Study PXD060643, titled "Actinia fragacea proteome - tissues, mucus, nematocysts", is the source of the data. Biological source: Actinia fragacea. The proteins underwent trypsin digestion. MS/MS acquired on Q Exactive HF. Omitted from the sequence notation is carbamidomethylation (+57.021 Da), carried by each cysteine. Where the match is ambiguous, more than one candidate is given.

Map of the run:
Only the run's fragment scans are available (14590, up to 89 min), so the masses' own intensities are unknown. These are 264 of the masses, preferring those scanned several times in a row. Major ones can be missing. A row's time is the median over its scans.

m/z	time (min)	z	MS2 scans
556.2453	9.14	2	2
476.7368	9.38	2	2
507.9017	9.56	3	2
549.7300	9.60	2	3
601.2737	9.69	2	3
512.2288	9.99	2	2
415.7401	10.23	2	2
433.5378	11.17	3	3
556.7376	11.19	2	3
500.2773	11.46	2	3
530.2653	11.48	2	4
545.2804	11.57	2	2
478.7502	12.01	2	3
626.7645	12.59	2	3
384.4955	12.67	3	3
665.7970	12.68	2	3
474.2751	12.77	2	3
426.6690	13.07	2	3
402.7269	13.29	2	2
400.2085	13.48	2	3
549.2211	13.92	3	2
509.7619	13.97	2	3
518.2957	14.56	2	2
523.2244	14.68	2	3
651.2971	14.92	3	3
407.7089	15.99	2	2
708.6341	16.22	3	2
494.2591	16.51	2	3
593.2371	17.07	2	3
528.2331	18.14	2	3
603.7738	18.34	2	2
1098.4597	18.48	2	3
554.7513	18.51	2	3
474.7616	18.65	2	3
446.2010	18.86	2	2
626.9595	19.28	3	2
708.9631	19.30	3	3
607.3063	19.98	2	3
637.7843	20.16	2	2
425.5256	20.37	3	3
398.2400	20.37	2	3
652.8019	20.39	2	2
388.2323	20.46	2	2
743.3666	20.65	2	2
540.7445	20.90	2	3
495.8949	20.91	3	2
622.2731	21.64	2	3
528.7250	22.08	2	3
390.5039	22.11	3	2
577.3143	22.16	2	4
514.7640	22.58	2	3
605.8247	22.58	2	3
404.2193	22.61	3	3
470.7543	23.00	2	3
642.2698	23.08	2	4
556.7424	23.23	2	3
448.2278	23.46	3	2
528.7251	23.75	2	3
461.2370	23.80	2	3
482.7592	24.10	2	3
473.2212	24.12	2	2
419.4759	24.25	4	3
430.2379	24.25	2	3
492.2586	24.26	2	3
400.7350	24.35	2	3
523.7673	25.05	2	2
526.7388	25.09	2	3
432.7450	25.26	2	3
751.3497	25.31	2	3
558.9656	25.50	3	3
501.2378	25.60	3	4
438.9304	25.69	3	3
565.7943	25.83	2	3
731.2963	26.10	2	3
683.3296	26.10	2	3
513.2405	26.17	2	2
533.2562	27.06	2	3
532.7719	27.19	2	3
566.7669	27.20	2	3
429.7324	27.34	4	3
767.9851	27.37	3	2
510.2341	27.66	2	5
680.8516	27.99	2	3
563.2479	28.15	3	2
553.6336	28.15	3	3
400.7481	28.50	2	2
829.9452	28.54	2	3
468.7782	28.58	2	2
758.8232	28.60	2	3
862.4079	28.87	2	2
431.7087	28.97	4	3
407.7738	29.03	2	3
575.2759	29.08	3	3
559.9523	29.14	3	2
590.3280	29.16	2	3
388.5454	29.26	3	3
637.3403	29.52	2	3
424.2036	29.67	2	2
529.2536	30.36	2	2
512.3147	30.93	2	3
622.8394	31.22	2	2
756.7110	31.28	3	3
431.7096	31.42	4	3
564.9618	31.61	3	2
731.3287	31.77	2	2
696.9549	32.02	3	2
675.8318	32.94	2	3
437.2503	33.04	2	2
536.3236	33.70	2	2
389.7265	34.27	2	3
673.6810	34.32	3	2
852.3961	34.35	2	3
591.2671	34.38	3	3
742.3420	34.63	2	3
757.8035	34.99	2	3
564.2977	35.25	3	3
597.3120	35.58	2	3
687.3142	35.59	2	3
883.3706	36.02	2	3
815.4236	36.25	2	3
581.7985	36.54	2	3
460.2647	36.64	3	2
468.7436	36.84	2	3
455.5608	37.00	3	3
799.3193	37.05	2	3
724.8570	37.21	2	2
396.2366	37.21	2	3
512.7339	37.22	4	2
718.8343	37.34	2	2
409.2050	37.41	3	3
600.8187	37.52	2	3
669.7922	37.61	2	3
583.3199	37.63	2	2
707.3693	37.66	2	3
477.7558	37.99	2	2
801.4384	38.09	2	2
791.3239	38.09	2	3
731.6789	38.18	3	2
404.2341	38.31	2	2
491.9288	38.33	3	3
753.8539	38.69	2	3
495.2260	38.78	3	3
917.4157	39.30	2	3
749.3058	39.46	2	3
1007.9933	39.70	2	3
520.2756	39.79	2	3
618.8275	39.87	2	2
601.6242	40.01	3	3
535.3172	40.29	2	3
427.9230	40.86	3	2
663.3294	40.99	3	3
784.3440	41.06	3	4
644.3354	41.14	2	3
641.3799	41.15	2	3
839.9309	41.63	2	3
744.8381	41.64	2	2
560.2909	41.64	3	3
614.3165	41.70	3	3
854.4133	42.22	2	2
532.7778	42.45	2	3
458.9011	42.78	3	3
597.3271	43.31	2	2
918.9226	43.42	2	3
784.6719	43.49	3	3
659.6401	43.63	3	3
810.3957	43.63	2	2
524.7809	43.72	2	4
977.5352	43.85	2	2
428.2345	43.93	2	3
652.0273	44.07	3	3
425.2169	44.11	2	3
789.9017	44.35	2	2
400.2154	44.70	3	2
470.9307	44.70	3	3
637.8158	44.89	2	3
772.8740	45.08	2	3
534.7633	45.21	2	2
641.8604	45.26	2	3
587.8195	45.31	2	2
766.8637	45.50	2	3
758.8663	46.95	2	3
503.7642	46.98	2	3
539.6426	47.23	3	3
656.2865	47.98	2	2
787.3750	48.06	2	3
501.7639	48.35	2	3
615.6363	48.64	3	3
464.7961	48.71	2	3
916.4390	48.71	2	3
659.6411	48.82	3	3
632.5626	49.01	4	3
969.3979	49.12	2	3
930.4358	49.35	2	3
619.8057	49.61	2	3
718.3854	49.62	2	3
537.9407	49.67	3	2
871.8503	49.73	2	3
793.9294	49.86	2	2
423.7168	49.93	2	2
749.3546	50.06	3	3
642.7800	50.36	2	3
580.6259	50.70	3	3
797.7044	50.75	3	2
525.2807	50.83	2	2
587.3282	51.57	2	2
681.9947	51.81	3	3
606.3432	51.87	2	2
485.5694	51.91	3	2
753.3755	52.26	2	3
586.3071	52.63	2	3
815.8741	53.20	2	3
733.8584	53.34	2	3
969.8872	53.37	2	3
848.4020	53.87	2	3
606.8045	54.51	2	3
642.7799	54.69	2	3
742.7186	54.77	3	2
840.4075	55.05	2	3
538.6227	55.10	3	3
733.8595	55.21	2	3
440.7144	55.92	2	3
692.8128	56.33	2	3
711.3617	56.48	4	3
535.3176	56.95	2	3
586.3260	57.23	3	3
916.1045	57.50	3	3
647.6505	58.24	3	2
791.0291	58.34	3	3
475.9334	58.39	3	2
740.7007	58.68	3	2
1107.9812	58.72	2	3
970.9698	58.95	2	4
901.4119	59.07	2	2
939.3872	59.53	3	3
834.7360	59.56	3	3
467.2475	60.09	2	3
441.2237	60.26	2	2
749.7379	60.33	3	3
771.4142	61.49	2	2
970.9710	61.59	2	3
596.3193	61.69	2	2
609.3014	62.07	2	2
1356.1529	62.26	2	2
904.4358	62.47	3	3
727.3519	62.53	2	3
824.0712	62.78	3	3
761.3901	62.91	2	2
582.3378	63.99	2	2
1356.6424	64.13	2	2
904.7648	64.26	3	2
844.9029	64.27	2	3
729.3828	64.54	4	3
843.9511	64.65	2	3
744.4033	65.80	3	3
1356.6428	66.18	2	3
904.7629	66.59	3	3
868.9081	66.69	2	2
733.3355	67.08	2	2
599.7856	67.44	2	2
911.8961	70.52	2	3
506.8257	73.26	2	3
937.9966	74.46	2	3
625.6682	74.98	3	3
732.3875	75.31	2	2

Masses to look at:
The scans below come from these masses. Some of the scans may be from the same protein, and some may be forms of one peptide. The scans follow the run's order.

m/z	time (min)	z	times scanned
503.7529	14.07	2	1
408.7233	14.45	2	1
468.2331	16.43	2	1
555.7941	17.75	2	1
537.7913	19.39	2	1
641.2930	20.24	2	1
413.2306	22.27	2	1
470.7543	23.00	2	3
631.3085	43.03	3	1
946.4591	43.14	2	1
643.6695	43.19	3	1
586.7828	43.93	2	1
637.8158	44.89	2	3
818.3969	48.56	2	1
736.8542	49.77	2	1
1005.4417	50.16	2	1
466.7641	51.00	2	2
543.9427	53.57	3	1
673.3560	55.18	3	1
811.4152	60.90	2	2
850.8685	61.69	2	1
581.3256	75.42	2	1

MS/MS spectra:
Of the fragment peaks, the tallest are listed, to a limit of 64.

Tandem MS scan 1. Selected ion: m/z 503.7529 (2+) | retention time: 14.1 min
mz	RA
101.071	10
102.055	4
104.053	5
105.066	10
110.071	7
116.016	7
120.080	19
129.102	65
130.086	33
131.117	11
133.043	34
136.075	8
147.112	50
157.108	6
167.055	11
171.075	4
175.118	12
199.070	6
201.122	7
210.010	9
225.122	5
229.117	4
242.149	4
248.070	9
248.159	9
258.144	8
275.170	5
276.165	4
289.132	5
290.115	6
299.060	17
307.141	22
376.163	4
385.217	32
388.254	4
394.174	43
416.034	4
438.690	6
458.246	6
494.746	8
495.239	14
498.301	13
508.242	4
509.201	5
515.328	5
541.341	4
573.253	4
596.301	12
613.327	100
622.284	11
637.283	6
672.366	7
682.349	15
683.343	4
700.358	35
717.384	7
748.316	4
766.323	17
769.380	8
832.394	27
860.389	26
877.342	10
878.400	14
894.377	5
Rank 1: RLDLDSCK (0.99)
From: Endophilin-B1-like isoform X2 (LOC116304926, A0A6P8IXB0, Actinia tenebrosa)
Annotated peaks: b5 = 613.327; y1-18 = 129.102; y1 = 147.112; y3 = 394.174; b6 = 700.358; imm(C(cam)) = 133.043; y1-17 = 130.086; b3 = 385.217; a7 = 832.394; b7 = 860.389; y2 = 307.141; b6-18 = 682.349; p-17^2 = 495.239; b4 = 498.301; b5-17 = 596.301; y5 = 622.284; internal-SC = 248.070; p-18^2 = 494.746; a6 = 672.366; internal-LD-28 = 201.122; y2-17 = 290.115; y2-18 = 289.132; y4 = 509.201; internal-LD = 229.117; y3-18 = 376.163
Looks chimeric with: LQEEMETK, charge 2, m/z 504.24; its peaks: b2 = 242.149; y2 = 248.159; y4 = 508.242; y5 = 637.283; y6 = 766.323; y7 = 894.377

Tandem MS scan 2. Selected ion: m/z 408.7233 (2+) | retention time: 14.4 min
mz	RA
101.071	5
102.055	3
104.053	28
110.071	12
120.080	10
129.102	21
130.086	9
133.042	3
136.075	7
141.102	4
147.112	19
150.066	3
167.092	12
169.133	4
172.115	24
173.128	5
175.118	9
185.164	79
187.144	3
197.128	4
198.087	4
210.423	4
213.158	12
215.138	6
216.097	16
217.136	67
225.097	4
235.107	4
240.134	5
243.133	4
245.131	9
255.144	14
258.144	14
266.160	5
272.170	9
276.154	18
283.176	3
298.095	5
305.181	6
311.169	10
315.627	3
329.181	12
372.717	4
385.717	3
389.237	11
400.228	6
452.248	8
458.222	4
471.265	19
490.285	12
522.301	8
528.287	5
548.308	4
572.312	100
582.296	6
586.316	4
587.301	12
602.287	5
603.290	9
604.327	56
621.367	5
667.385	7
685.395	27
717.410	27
Rank 1: MLTAQPR (0.99)
From: Translation elongation factor 2-like (LOC116294198, A0A6P8HY58, Actinia tenebrosa)
Annotated peaks: y5 = 572.312; a2 = 217.136; imm(M) = 104.053; y6 = 685.395; y4 = 471.265; y2-17 = 255.144; b2 = 245.131; y2 = 272.170; y1 = 175.118; y6-18 = 667.385; y3 = 400.228; imm(Q) = 101.071

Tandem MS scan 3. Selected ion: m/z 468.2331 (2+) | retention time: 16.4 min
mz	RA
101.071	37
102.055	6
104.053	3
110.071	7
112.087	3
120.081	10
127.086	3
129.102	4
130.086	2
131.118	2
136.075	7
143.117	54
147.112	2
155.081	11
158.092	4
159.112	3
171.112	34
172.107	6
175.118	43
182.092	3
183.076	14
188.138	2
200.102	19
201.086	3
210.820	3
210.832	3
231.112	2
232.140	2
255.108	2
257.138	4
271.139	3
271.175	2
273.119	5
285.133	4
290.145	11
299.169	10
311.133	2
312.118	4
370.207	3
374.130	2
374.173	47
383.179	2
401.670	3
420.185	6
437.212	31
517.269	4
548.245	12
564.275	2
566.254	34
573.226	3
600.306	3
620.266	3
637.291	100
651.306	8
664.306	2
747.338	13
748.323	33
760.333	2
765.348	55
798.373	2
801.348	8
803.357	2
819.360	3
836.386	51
Rank 1: VAQAEFDR (0.99)
From: Endophilin-B1-like isoform X2 (LOC116304926, A0A6P8IXB0, Actinia tenebrosa)
Annotated peaks: y5 = 637.291; y6 = 765.348; a2 = 143.117; y7 = 836.386; y6-18^2 = 374.173; y1 = 175.118; imm(Q) = 101.071; b2 = 171.112; y4 = 566.254; y6-17 = 748.323; y3 = 437.212; internal-AQ = 200.102; internal-AE-18 = 183.076; y6-18 = 747.338; y4-18 = 548.245; y2 = 290.145; imm(F) = 120.081; b3 = 299.169; internal-AQ-28 = 172.107; imm(E) = 102.055; y3-17 = 420.185; y2-17 = 273.119; y1-17 = 158.092; y5-17 = 620.266; internal-AQA = 271.139; internal-AE = 201.086; y7-17 = 819.360; imm(R-17) = 112.087; b4 = 370.207; a3 = 271.175; y6^2 = 383.179

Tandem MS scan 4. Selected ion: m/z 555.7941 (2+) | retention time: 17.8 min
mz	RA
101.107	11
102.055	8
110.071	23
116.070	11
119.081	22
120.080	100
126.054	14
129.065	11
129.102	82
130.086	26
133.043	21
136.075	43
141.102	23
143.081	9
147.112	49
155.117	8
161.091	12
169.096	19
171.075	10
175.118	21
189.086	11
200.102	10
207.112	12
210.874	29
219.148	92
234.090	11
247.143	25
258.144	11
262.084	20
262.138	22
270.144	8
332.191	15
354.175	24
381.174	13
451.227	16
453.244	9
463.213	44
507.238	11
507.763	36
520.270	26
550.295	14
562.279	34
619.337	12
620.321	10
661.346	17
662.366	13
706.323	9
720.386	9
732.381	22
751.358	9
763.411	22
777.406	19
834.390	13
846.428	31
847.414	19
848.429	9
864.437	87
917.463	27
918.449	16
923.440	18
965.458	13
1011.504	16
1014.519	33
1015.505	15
Rank 1: VFSGTVSTGQK (0.99)
From: Translation elongation factor 2-like (LOC116294198, A0A6P8HY58, Actinia tenebrosa)
Annotated peaks: imm(F) = 120.080; a2 = 219.148; y9 = 864.437; y1-18 = 129.102; y1 = 147.112; y9-18 = 846.428; y1-17 = 130.086; y5 = 520.270; b2 = 247.143; y8 = 777.406; y9-17 = 847.414; y10 = 1011.504; y3 = 332.191; y6 = 619.337; imm(K) = 101.107; y2-17 = 258.144; y7 = 720.386

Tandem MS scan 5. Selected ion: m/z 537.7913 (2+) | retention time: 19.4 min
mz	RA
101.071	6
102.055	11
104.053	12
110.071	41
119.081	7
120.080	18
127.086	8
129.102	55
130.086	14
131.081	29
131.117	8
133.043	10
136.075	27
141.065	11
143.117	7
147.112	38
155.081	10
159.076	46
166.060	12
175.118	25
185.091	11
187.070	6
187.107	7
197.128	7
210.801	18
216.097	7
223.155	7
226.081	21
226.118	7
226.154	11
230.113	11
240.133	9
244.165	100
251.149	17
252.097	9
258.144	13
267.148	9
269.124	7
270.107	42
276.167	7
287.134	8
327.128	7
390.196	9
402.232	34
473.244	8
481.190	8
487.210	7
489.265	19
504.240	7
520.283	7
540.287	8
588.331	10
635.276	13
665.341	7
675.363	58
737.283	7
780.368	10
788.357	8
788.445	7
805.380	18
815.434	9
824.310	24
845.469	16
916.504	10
Rank 1: SAAGISVSPSAK (0.99)
From: Uncharacterized protein LOC116300735 (LOC116300735, A0A6P8IFK0, Actinia tenebrosa)
Annotated peaks: y7 = 675.363; y1-18 = 129.102; b2 = 159.076; y1 = 147.112; y4 = 402.232; a2 = 131.081; y5 = 489.265; y9 = 845.469; y1-17 = 130.086; internal-GIS = 258.144; b2-18 = 141.065; b3 = 230.113; y10 = 916.504; y6 = 588.331; internal-GIS-18 = 240.133; b4 = 287.134; y8 = 788.445; b4-18 = 269.124

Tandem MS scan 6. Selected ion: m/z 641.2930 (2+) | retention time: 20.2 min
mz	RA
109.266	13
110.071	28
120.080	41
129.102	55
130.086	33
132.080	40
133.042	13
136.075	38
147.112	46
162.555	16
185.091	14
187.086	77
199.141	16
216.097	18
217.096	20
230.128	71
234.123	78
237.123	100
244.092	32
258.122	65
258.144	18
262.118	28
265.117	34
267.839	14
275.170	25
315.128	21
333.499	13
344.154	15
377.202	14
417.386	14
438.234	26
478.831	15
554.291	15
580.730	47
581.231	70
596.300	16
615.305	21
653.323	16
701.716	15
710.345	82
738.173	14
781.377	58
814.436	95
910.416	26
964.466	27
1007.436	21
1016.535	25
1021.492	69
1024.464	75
Rank 1: AWNEAGGSAYQK (0.90)
From: Uncharacterized protein LOC116300735 (LOC116300735, A0A6P8IFK0, Actinia tenebrosa)
Annotated peaks: y7 = 710.345; y10 = 1024.464; a2 = 230.128; b2 = 258.122; y8 = 781.377; y1-18 = 129.102; y1 = 147.112; imm(Y) = 136.075; y1-17 = 130.086; y9 = 910.416; y3 = 438.234; y2 = 275.170; internal-NEA = 315.128; internal-GSA = 216.097; y2-17 = 258.144; y5 = 596.300; y6 = 653.323
Looks chimeric with: NFGSYVTHETK, charge 2, m/z 641.81; its peaks: b2 = 262.118; y3 = 377.202; y5 = 615.305; y8 = 964.466; y9 = 1021.492

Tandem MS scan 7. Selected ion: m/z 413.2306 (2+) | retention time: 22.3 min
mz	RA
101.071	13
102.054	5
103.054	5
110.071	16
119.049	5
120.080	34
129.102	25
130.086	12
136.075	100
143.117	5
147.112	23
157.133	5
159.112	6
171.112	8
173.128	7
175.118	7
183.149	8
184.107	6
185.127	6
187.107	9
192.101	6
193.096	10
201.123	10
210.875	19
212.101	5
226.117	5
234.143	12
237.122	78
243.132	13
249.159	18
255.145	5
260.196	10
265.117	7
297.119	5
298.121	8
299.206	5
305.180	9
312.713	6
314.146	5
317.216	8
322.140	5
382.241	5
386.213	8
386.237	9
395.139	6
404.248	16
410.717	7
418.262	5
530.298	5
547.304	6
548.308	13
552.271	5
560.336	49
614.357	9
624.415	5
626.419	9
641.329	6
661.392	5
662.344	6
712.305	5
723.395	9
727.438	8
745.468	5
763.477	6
Rank 1: TYGVSGLK with an M+1 precursor (0.99)
From: 4-hydroxy-2-oxoglutarate aldolase, mitochondrial (LOC116307006, A0A6P8J0M2, Actinia tenebrosa)
Annotated peaks: imm(Y) = 136.075; a2 = 237.122; y6 = 560.336; y1-18 = 129.102; y1 = 147.112; y4 = 404.248; y1-17 = 130.086; y2 = 260.196; y4-18 = 386.237; internal-VS = 187.107; y7 = 723.395; internal-GL = 171.112; y3 = 317.216; b2 = 265.117; internal-VS-28 = 159.112; internal-GL-28 = 143.117; b3 = 322.140; y3-18 = 299.206

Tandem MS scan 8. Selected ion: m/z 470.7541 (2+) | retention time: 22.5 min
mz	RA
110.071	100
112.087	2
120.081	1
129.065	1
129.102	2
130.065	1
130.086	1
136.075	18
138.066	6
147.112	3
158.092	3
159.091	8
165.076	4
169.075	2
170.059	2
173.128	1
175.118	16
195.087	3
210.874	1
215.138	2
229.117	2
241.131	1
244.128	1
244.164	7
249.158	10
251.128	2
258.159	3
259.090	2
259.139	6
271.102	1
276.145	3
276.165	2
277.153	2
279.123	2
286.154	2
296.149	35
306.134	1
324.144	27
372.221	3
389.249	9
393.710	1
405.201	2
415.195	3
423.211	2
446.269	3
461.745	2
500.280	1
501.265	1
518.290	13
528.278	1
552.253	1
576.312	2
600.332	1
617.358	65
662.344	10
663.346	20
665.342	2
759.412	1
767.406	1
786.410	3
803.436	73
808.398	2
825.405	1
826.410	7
Rank 1: HWVELTR (0.99)
From: Uncharacterized protein LOC116300735 (LOC116300735, A0A6P8IFK0, Actinia tenebrosa)
Annotated peaks: imm(H) = 110.071; y6 = 803.436; y5 = 617.358; a2 = 296.149; b2 = 324.144; y1 = 175.118; y4 = 518.290; y3 = 389.249; imm(W) = 159.091; y2-17 = 259.139; internal-WV-28 = 258.159; y6-17 = 786.410; y3-17 = 372.221; y1-17 = 158.092; internal-WVE = 415.195; internal-VE = 229.117; b3-18 = 405.201; internal-WV = 286.154; p-18^2 = 461.745; y2 = 276.165; b5 = 665.342; b3 = 423.211; imm(R-17) = 112.087; internal-LT = 215.138; y4-17 = 501.265; b4 = 552.253; y6-17^2 = 393.710; y5-17 = 600.332; y4-18 = 500.280; internal-WVEL = 528.278; b2-18 = 306.134

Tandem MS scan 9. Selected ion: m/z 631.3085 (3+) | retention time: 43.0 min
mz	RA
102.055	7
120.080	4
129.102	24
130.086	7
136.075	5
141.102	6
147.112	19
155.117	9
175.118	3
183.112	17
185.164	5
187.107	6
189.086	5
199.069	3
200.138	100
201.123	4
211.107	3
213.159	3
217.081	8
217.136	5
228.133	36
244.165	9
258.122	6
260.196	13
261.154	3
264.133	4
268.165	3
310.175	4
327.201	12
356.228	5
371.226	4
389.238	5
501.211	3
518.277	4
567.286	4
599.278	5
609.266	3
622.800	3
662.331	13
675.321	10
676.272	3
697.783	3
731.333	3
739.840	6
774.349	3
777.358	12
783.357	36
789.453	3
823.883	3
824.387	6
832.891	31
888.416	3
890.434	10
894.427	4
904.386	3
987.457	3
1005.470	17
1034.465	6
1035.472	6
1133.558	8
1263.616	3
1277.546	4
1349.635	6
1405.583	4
Rank 1: NLVSESEKDLDGSEELK (0.99)
From: Tubulin-specific chaperone A (LOC116307163, A0A6P8J110, Actinia tenebrosa)
Annotated peaks: a2 = 200.138; b2 = 228.133; y14^2 = 783.357; y15^2 = 832.891; y1-18 = 129.102; y1 = 147.112; y9 = 1005.470; y2 = 260.196; y6 = 662.331; y7 = 777.358; b3 = 327.201; y12^2 = 675.321; y8 = 890.434; y10 = 1133.558; internal-SE = 217.081; y1-17 = 130.086; imm(E) = 102.055; y13^2 = 739.840; y12 = 1349.635; internal-VS = 187.107; y15-18^2+i = 824.387; y3 = 389.238; internal-LV-28 = 185.164; internal-SE-28 = 189.086; y4 = 518.277; y3-18 = 371.226; y10^2 = 567.286; b3-17 = 310.175; y13-17^2 = 731.333; y11-18^2 = 622.800; internal-SE-18 = 199.069; y15-18^2 = 823.883; y14-18^2 = 774.349; b2-17 = 211.107; internal-LV = 213.159; y9-18 = 987.457

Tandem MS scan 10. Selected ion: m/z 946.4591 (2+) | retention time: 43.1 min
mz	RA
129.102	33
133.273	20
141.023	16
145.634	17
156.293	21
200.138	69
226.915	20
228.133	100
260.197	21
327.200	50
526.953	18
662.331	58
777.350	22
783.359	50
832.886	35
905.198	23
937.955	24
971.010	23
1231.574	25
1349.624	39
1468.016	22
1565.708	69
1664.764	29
Same neutral mass as scan 9, at another charge and at about the same time. Shared peaks include scan 9's b2, b3, y2, y6, y7, y12, y14^2 and y15^2.
Rank 1: NLVSESEKDLDGSEELK (0.90)
From: Tubulin-specific chaperone A (LOC116307163, A0A6P8J110, Actinia tenebrosa)
Annotated peaks: b2 = 228.133; y14 = 1565.708; a2 = 200.138; y6 = 662.331; b3 = 327.200; y14^2 = 783.359; y12 = 1349.624; y15^2 = 832.886; y1-18 = 129.102; y15 = 1664.764; p-17^2 = 937.955; y7 = 777.350; y2 = 260.197

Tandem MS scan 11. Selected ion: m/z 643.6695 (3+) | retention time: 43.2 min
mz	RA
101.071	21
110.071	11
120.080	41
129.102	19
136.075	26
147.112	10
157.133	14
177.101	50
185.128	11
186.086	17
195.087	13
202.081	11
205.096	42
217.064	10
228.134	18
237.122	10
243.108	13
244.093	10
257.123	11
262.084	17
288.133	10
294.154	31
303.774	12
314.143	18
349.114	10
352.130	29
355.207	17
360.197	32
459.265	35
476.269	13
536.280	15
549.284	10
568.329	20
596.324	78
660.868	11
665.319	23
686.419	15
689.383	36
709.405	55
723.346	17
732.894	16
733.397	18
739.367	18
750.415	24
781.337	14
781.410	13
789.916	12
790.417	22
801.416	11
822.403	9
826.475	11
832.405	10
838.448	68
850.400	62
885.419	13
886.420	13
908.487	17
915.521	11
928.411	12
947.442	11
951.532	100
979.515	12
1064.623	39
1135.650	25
Rank 1: GHVIEEGQVAGTPM[Oxidation]FLVK with an M+1 precursor (0.85); alternatively GHVIEEGQVAGTP[Oxidation]MFLVK with an M+1 precursor (0.10)
From: Translation elongation factor 2-like (LOC116294198, A0A6P8HY58, Actinia tenebrosa)
Annotated peaks (first sequence): b8 = 850.400; imm(F) = 120.080; b3 = 294.154; y6 = 750.415; b6 = 665.319; imm(Q) = 101.071; y1-18 = 129.102; y6-17 = 733.397; internal-VAG = 228.134; y8 = 908.487; b5 = 536.280; y6-64 = 686.419; b2 = 195.087; y9 = 979.515; y9-64 = 915.521; imm(H) = 110.071; y1 = 147.112; a8 = 822.403

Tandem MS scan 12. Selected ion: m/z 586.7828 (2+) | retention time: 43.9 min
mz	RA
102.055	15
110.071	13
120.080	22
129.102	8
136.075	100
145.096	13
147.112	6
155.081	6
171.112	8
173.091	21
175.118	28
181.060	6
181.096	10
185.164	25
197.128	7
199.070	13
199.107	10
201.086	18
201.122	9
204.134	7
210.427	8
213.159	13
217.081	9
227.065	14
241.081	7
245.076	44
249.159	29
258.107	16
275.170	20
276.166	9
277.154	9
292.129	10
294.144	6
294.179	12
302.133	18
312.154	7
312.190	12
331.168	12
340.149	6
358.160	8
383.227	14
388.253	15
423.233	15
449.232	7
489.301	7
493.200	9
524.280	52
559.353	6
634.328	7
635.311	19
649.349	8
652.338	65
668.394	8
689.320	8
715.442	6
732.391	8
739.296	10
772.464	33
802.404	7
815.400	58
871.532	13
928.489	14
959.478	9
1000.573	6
Rank 1: EDLYQTFSR[Methyl] (0.45)
From: Translation elongation factor 2-like (LOC116294198, A0A6P8HY58, Actinia tenebrosa), if the peptide is right
Annotated peaks: imm(Y) = 136.075; y5 = 652.338; y6 = 815.400; y4 = 524.280; b2 = 245.076; internal-LY-28 = 249.159; imm(F) = 120.080; y5-17 = 635.311; y3 = 423.233; a1 = 102.055; y7 = 928.489; b2-18 = 227.065; internal-YQ = 292.129; y2 = 276.166; a2 = 217.081; internal-LY = 277.154; b3 = 358.160; y5-18 = 634.328; b3-18 = 340.149

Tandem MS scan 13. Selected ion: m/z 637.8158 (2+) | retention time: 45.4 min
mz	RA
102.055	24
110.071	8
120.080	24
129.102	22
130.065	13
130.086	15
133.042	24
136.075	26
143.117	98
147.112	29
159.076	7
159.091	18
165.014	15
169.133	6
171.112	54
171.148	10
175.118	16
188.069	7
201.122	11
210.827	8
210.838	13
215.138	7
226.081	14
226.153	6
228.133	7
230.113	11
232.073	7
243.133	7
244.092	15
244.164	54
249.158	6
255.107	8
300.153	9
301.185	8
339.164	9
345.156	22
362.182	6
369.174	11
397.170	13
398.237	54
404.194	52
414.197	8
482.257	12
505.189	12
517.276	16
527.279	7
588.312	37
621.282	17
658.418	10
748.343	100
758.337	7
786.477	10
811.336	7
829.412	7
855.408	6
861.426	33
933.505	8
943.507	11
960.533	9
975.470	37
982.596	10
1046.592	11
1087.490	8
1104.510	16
Rank 1: GLENLCALCPK (0.99)
From: Melanotransferrin-like (LOC116303713, A0A6P8IS45, Actinia tenebrosa)
Annotated peaks: y6 = 748.343; a2 = 143.117; b2 = 171.112; y2 = 244.164; y3 = 404.194; y8 = 975.470; y5 = 588.312; y7 = 861.426; y1 = 147.112; imm(C(cam)) = 133.042; imm(E) = 102.055; internal-LCA = 345.156; y1-18 = 129.102; y9 = 1104.510; y4 = 517.276; y1-17 = 130.086; internal-EN = 244.092; internal-EN-18 = 226.081; b4-17 = 397.170; internal-CALC = 505.189; b3 = 300.153; b4 = 414.197; y9-17 = 1087.490; internal-LE-28 = 215.138; internal-CA = 232.073; internal-NL = 228.133; b5 = 527.279; internal-LE = 243.133; y2-18 = 226.153

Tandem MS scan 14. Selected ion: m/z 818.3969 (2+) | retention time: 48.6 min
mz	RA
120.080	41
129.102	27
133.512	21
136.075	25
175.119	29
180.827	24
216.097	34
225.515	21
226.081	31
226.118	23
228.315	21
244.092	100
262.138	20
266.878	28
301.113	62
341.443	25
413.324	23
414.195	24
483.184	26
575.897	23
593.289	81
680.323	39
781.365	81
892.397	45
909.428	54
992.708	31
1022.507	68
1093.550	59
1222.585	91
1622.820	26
Rank 1: NEGLEAIQTSPFSDK (0.99)
From: Serine/threonine-protein phosphatase CPPED1-like (LOC116295662, A0A6P8HVP6, Actinia tenebrosa)
Annotated peaks: b2 = 244.092; y11 = 1222.585; y7 = 781.365; y5 = 593.289; y9 = 1022.507; b3 = 301.113; y10 = 1093.550; y8 = 909.428; y8-17 = 892.397; imm(F) = 120.080; y6 = 680.323; a2 = 216.097; b2-18 = 226.081; y1-18 = 129.102; b4 = 414.195; y2 = 262.138

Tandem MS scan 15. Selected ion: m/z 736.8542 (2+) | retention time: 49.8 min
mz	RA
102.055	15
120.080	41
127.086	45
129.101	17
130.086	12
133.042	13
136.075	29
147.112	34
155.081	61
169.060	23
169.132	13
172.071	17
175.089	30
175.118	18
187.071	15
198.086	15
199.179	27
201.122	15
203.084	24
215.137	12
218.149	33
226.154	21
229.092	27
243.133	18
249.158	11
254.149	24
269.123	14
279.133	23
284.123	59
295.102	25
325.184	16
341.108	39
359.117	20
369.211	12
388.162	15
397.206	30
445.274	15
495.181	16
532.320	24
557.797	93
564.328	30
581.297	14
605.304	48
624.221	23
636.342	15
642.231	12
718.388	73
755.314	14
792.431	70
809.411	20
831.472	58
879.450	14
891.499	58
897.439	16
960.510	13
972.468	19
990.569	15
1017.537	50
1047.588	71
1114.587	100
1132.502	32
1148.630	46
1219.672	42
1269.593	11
Rank 1: EGGDPGEIICNIAK (0.99)
From: Universal stress protein A-like protein (LOC116304091, A0A6P8IRU8, Actinia tenebrosa)
Annotated peaks: y10 = 1114.587; y10^2 = 557.797; y6 = 718.388; internal-PGE = 284.123; y7 = 831.472; y9 = 1017.537; y5 = 605.304; b4-18 = 341.108; y1 = 147.112; y2 = 218.149; internal-PGEI = 397.206; b2-18 = 169.060; b7-18 = 624.221; b4 = 359.117; y1-18 = 129.101; b6-18 = 495.181; b2 = 187.071; y2-17 = 201.122; a1 = 102.055; y4 = 445.274; internal-ICN = 388.162; b8 = 755.314; imm(C(cam)) = 133.042; y8 = 960.510; y1-17 = 130.086; b7 = 642.231

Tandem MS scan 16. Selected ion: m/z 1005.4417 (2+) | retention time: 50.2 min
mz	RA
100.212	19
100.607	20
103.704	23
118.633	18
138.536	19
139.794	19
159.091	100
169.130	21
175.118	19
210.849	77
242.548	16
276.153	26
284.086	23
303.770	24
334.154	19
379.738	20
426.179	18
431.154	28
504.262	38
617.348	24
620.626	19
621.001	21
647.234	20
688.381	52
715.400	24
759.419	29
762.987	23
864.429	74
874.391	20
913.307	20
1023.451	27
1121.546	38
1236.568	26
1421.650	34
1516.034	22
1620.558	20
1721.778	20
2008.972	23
Rank 1: DEWGTGQDSM[Oxidation]QAALDLEK (0.99)
From: Ferritin (LOC116295310, A0A6P8I236, Actinia tenebrosa)
Annotated peaks: imm(W) = 159.091; y6 = 688.381; y10 = 1121.546; y4 = 504.262; y13 = 1421.650; y7 = 759.419; b3 = 431.154; y2 = 276.153; y11 = 1236.568; y5 = 617.348; y16-18^2 = 874.391

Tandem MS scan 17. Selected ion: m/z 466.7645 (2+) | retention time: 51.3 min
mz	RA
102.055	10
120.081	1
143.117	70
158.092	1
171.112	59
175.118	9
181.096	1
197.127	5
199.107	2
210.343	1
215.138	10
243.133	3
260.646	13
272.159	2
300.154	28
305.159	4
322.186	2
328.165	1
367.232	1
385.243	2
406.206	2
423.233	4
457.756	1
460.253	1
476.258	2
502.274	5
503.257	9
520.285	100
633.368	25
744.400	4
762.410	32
Rank 1: GLEIPTFR (0.99)
From: Uncharacterized protein LOC116300735 (LOC116300735, A0A6P8IFK0, Actinia tenebrosa)
Annotated peaks: y4 = 520.285; a2 = 143.117; b2 = 171.112; y6 = 762.410; b3 = 300.154; y5 = 633.368; y4^2 = 260.646; imm(E) = 102.055; internal-LE-28 = 215.138; y4-17 = 503.257; y1 = 175.118; y4-18 = 502.274; y6-18 = 744.400; y3 = 423.233; y2-17 = 305.159; internal-LE = 243.133; y2 = 322.186; a3 = 272.159; internal-PT = 199.107; y3-17 = 406.206; p-18^2 = 457.756; y1-17 = 158.092; internal-PT-18 = 181.096; imm(F) = 120.081

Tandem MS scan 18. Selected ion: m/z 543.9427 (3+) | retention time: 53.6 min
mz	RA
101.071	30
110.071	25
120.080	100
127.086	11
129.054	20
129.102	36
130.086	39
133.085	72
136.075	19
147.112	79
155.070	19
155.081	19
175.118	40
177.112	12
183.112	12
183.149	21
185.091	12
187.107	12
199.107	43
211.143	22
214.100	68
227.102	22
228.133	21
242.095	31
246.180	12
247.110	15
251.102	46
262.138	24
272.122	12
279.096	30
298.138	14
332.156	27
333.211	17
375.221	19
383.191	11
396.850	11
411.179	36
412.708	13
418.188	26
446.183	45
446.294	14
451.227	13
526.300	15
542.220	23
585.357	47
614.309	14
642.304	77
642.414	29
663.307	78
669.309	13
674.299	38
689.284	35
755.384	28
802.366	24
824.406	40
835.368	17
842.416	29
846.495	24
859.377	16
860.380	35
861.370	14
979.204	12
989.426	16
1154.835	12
Rank 1: CLHMFLQDPIIDK (0.98)
From: Sorting nexin-3 (LOC116286972, A0A6P8GYY9, Actinia tenebrosa)
Annotated peaks: imm(F) = 120.080; y1 = 147.112; y5 = 585.357; y1-17 = 130.086; y1-18 = 129.102; b3 = 411.179; b5 = 689.284; imm(Q) = 101.071; imm(H) = 110.071; y2 = 262.138; b6 = 802.366; b4 = 542.220; y3 = 375.221

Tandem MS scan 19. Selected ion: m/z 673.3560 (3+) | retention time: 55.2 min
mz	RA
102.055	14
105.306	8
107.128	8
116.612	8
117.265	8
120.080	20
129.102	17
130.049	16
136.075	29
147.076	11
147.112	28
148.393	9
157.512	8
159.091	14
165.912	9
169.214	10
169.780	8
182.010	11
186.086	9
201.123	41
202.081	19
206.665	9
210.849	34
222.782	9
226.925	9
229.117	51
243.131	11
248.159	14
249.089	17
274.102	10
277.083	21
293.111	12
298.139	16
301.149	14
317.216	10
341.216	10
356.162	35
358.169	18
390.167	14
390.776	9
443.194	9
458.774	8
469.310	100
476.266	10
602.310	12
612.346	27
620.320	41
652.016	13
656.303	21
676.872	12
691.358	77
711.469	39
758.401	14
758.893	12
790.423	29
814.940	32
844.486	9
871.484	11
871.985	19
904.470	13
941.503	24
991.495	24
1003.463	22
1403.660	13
Rank 1: M[Oxidation]ELLYEGPKDDPIALGIK (0.90)
From: Translation elongation factor 2-like (LOC116294198, A0A6P8HY58, Actinia tenebrosa)
Annotated peaks: y7 = 711.469; y15^2 = 814.940; imm(Y) = 136.075; y1 = 147.112; y12^2 = 612.346; b2 = 277.083; y16^2+i = 871.985; a2 = 249.089; y1-18 = 129.102; b3 = 390.167; imm(E) = 102.055; y14^2 = 758.401; p-64^3 = 652.016; y13^2 = 676.872; b5-64 = 602.310; y16^2 = 871.484; y3 = 317.216

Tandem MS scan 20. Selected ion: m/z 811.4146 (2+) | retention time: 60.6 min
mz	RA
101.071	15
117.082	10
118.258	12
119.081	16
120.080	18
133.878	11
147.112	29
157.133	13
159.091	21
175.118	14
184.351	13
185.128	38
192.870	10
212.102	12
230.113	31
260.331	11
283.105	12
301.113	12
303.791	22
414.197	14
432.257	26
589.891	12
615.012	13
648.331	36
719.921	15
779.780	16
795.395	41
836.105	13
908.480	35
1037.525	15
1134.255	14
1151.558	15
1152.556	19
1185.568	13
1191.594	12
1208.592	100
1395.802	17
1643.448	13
Rank 1: IATQGNEIFSEWVK (0.99)
From: Metalloendopeptidase (LOC116297953, A0A6P8IBG5, Actinia tenebrosa)
Annotated peaks: y10 = 1208.592; y6 = 795.395; b2 = 185.128; y5 = 648.331; y7 = 908.480; internal-TQ = 230.113; y1 = 147.112; y3 = 432.257; imm(W) = 159.091; y9+i = 1152.556; imm(F) = 120.080; y9 = 1151.558; y8 = 1037.525; imm(Q) = 101.071; internal-GNEI = 414.197; a2 = 157.133; internal-GNE = 301.113; internal-TQ-18 = 212.102

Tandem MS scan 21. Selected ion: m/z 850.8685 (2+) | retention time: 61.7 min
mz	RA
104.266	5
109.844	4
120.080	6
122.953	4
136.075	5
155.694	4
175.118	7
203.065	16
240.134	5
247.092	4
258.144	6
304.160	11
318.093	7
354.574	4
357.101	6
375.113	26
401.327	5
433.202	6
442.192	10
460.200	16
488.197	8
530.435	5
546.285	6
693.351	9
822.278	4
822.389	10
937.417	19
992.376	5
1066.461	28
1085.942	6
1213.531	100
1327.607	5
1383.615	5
Rank 1: SDDGIFEDEFIEER (0.99)
From: Sorting nexin-3 (LOC116286972, A0A6P8GYY9, Actinia tenebrosa)
Annotated peaks: y9 = 1213.531; y8 = 1066.461; b4 = 375.113; y7 = 937.417; b2 = 203.065; a5 = 460.200; y2 = 304.160; y6 = 822.389; y5 = 693.351; b5 = 488.197; y1 = 175.118; b3 = 318.093; y4 = 546.285; imm(F) = 120.080; b4-18 = 357.101; y3 = 433.202

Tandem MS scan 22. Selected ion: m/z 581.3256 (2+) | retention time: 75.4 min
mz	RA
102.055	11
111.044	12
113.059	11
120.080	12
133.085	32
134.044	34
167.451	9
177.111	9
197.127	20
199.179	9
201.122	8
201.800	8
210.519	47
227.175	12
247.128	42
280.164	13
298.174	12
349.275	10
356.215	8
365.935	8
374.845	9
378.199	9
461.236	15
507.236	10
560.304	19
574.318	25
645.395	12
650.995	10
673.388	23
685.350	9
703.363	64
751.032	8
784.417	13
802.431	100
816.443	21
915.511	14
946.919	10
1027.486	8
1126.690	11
Rank 1: VPVTYLELLD (0.95)
From: Endophilin-B1-like isoform X2 (LOC116304926, A0A6P8IXB0, Actinia tenebrosa)
Annotated peaks: b7 = 802.431; internal-PVTYLE = 703.363; y2 = 247.128; y1 = 134.044; internal-PVTYL = 574.318; b6 = 673.388; b2 = 197.127; b5 = 560.304; internal-PVTY = 461.236; b8 = 915.511; b7-18 = 784.417; internal-PVT-18 = 280.164; internal-PVT = 298.174; a6 = 645.395; imm(E) = 102.055; internal-TYL = 378.199; internal-LEL = 356.215

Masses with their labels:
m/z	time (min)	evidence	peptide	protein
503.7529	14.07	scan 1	RLDLDSCK	Endophilin-B1-like isoform X2 (A0A6P8IXB0)
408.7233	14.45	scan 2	MLTAQPR	Translation elongation factor 2-like (A0A6P8HY58)
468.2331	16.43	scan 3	VAQAEFDR	Endophilin-B1-like isoform X2 (A0A6P8IXB0)
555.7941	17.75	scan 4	VFSGTVSTGQK	Translation elongation factor 2-like (A0A6P8HY58)
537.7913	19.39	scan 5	SAAGISVSPSAK	Uncharacterized protein LOC116300735 (A0A6P8IFK0)
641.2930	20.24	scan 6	AWNEAGGSAYQK	Uncharacterized protein LOC116300735 (A0A6P8IFK0)
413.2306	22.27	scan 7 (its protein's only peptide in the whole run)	TYGVSGLK with an M+1 precursor	4-hydroxy-2-oxoglutarate aldolase, mitochondrial (A0A6P8J0M2) (rests on one peptide)
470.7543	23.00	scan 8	HWVELTR	Uncharacterized protein LOC116300735 (A0A6P8IFK0)
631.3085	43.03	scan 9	NLVSESEKDLDGSEELK	Tubulin-specific chaperone A (A0A6P8J110)
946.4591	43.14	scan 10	NLVSESEKDLDGSEELK	Tubulin-specific chaperone A (A0A6P8J110)
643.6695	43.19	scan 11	GHVIEEGQVAGTPM[Oxidation]FLVK with an M+1 precursor (site uncertain)	Translation elongation factor 2-like (A0A6P8HY58)
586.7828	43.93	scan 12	EDLYQTFSR[Methyl] (only a guess)	Translation elongation factor 2-like (A0A6P8HY58), if the peptide is right
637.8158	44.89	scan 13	GLENLCALCPK	Melanotransferrin-like (A0A6P8IS45)
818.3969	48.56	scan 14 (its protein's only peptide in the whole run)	NEGLEAIQTSPFSDK	Serine/threonine-protein phosphatase CPPED1-like (A0A6P8HVP6) (rests on one peptide)
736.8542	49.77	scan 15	EGGDPGEIICNIAK	Universal stress protein A-like protein (A0A6P8IRU8)
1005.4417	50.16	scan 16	DEWGTGQDSM[Oxidation]QAALDLEK	Ferritin (A0A6P8I236)
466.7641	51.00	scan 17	GLEIPTFR	Uncharacterized protein LOC116300735 (A0A6P8IFK0)
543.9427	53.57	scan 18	CLHMFLQDPIIDK	Sorting nexin-3 (A0A6P8GYY9)
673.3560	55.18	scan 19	M[Oxidation]ELLYEGPKDDPIALGIK	Translation elongation factor 2-like (A0A6P8HY58)
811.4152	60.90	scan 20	IATQGNEIFSEWVK	Metalloendopeptidase (A0A6P8IBG5)
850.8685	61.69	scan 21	SDDGIFEDEFIEER	Sorting nexin-3 (A0A6P8GYY9)
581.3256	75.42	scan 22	VPVTYLELLD	Endophilin-B1-like isoform X2 (A0A6P8IXB0)

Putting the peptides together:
- Scans 1, 3 and 22: 3 peptides of Endophilin-B1-like isoform X2 (LOC116304926, A0A6P8IXB0, Actinia tenebrosa). These scans cover residues 181-188, 209-216 and 350-359 of its 359 residues.
- Scans 2, 4, 11 and 19: 4 peptides of Translation elongation factor 2-like (LOC116294198, A0A6P8HY58, Actinia tenebrosa). These scans cover residues 352-369, 399-409, 716-722 and 751-768 of its 841 residues. Scan 12 may belong here too.
- Scans 5, 6, 8 and 17: 4 peptides of Uncharacterized protein LOC116300735 (LOC116300735, A0A6P8IFK0, Actinia tenebrosa). These scans cover residues 87-94, 105-111, 149-160 and 189-200 of its 284 residues.
- Scans 18 and 21: 2 peptides of Sorting nexin-3 (LOC116286972, A0A6P8GYY9, Actinia tenebrosa). These scans cover residues 110-123 and 145-157 of its 167 residues.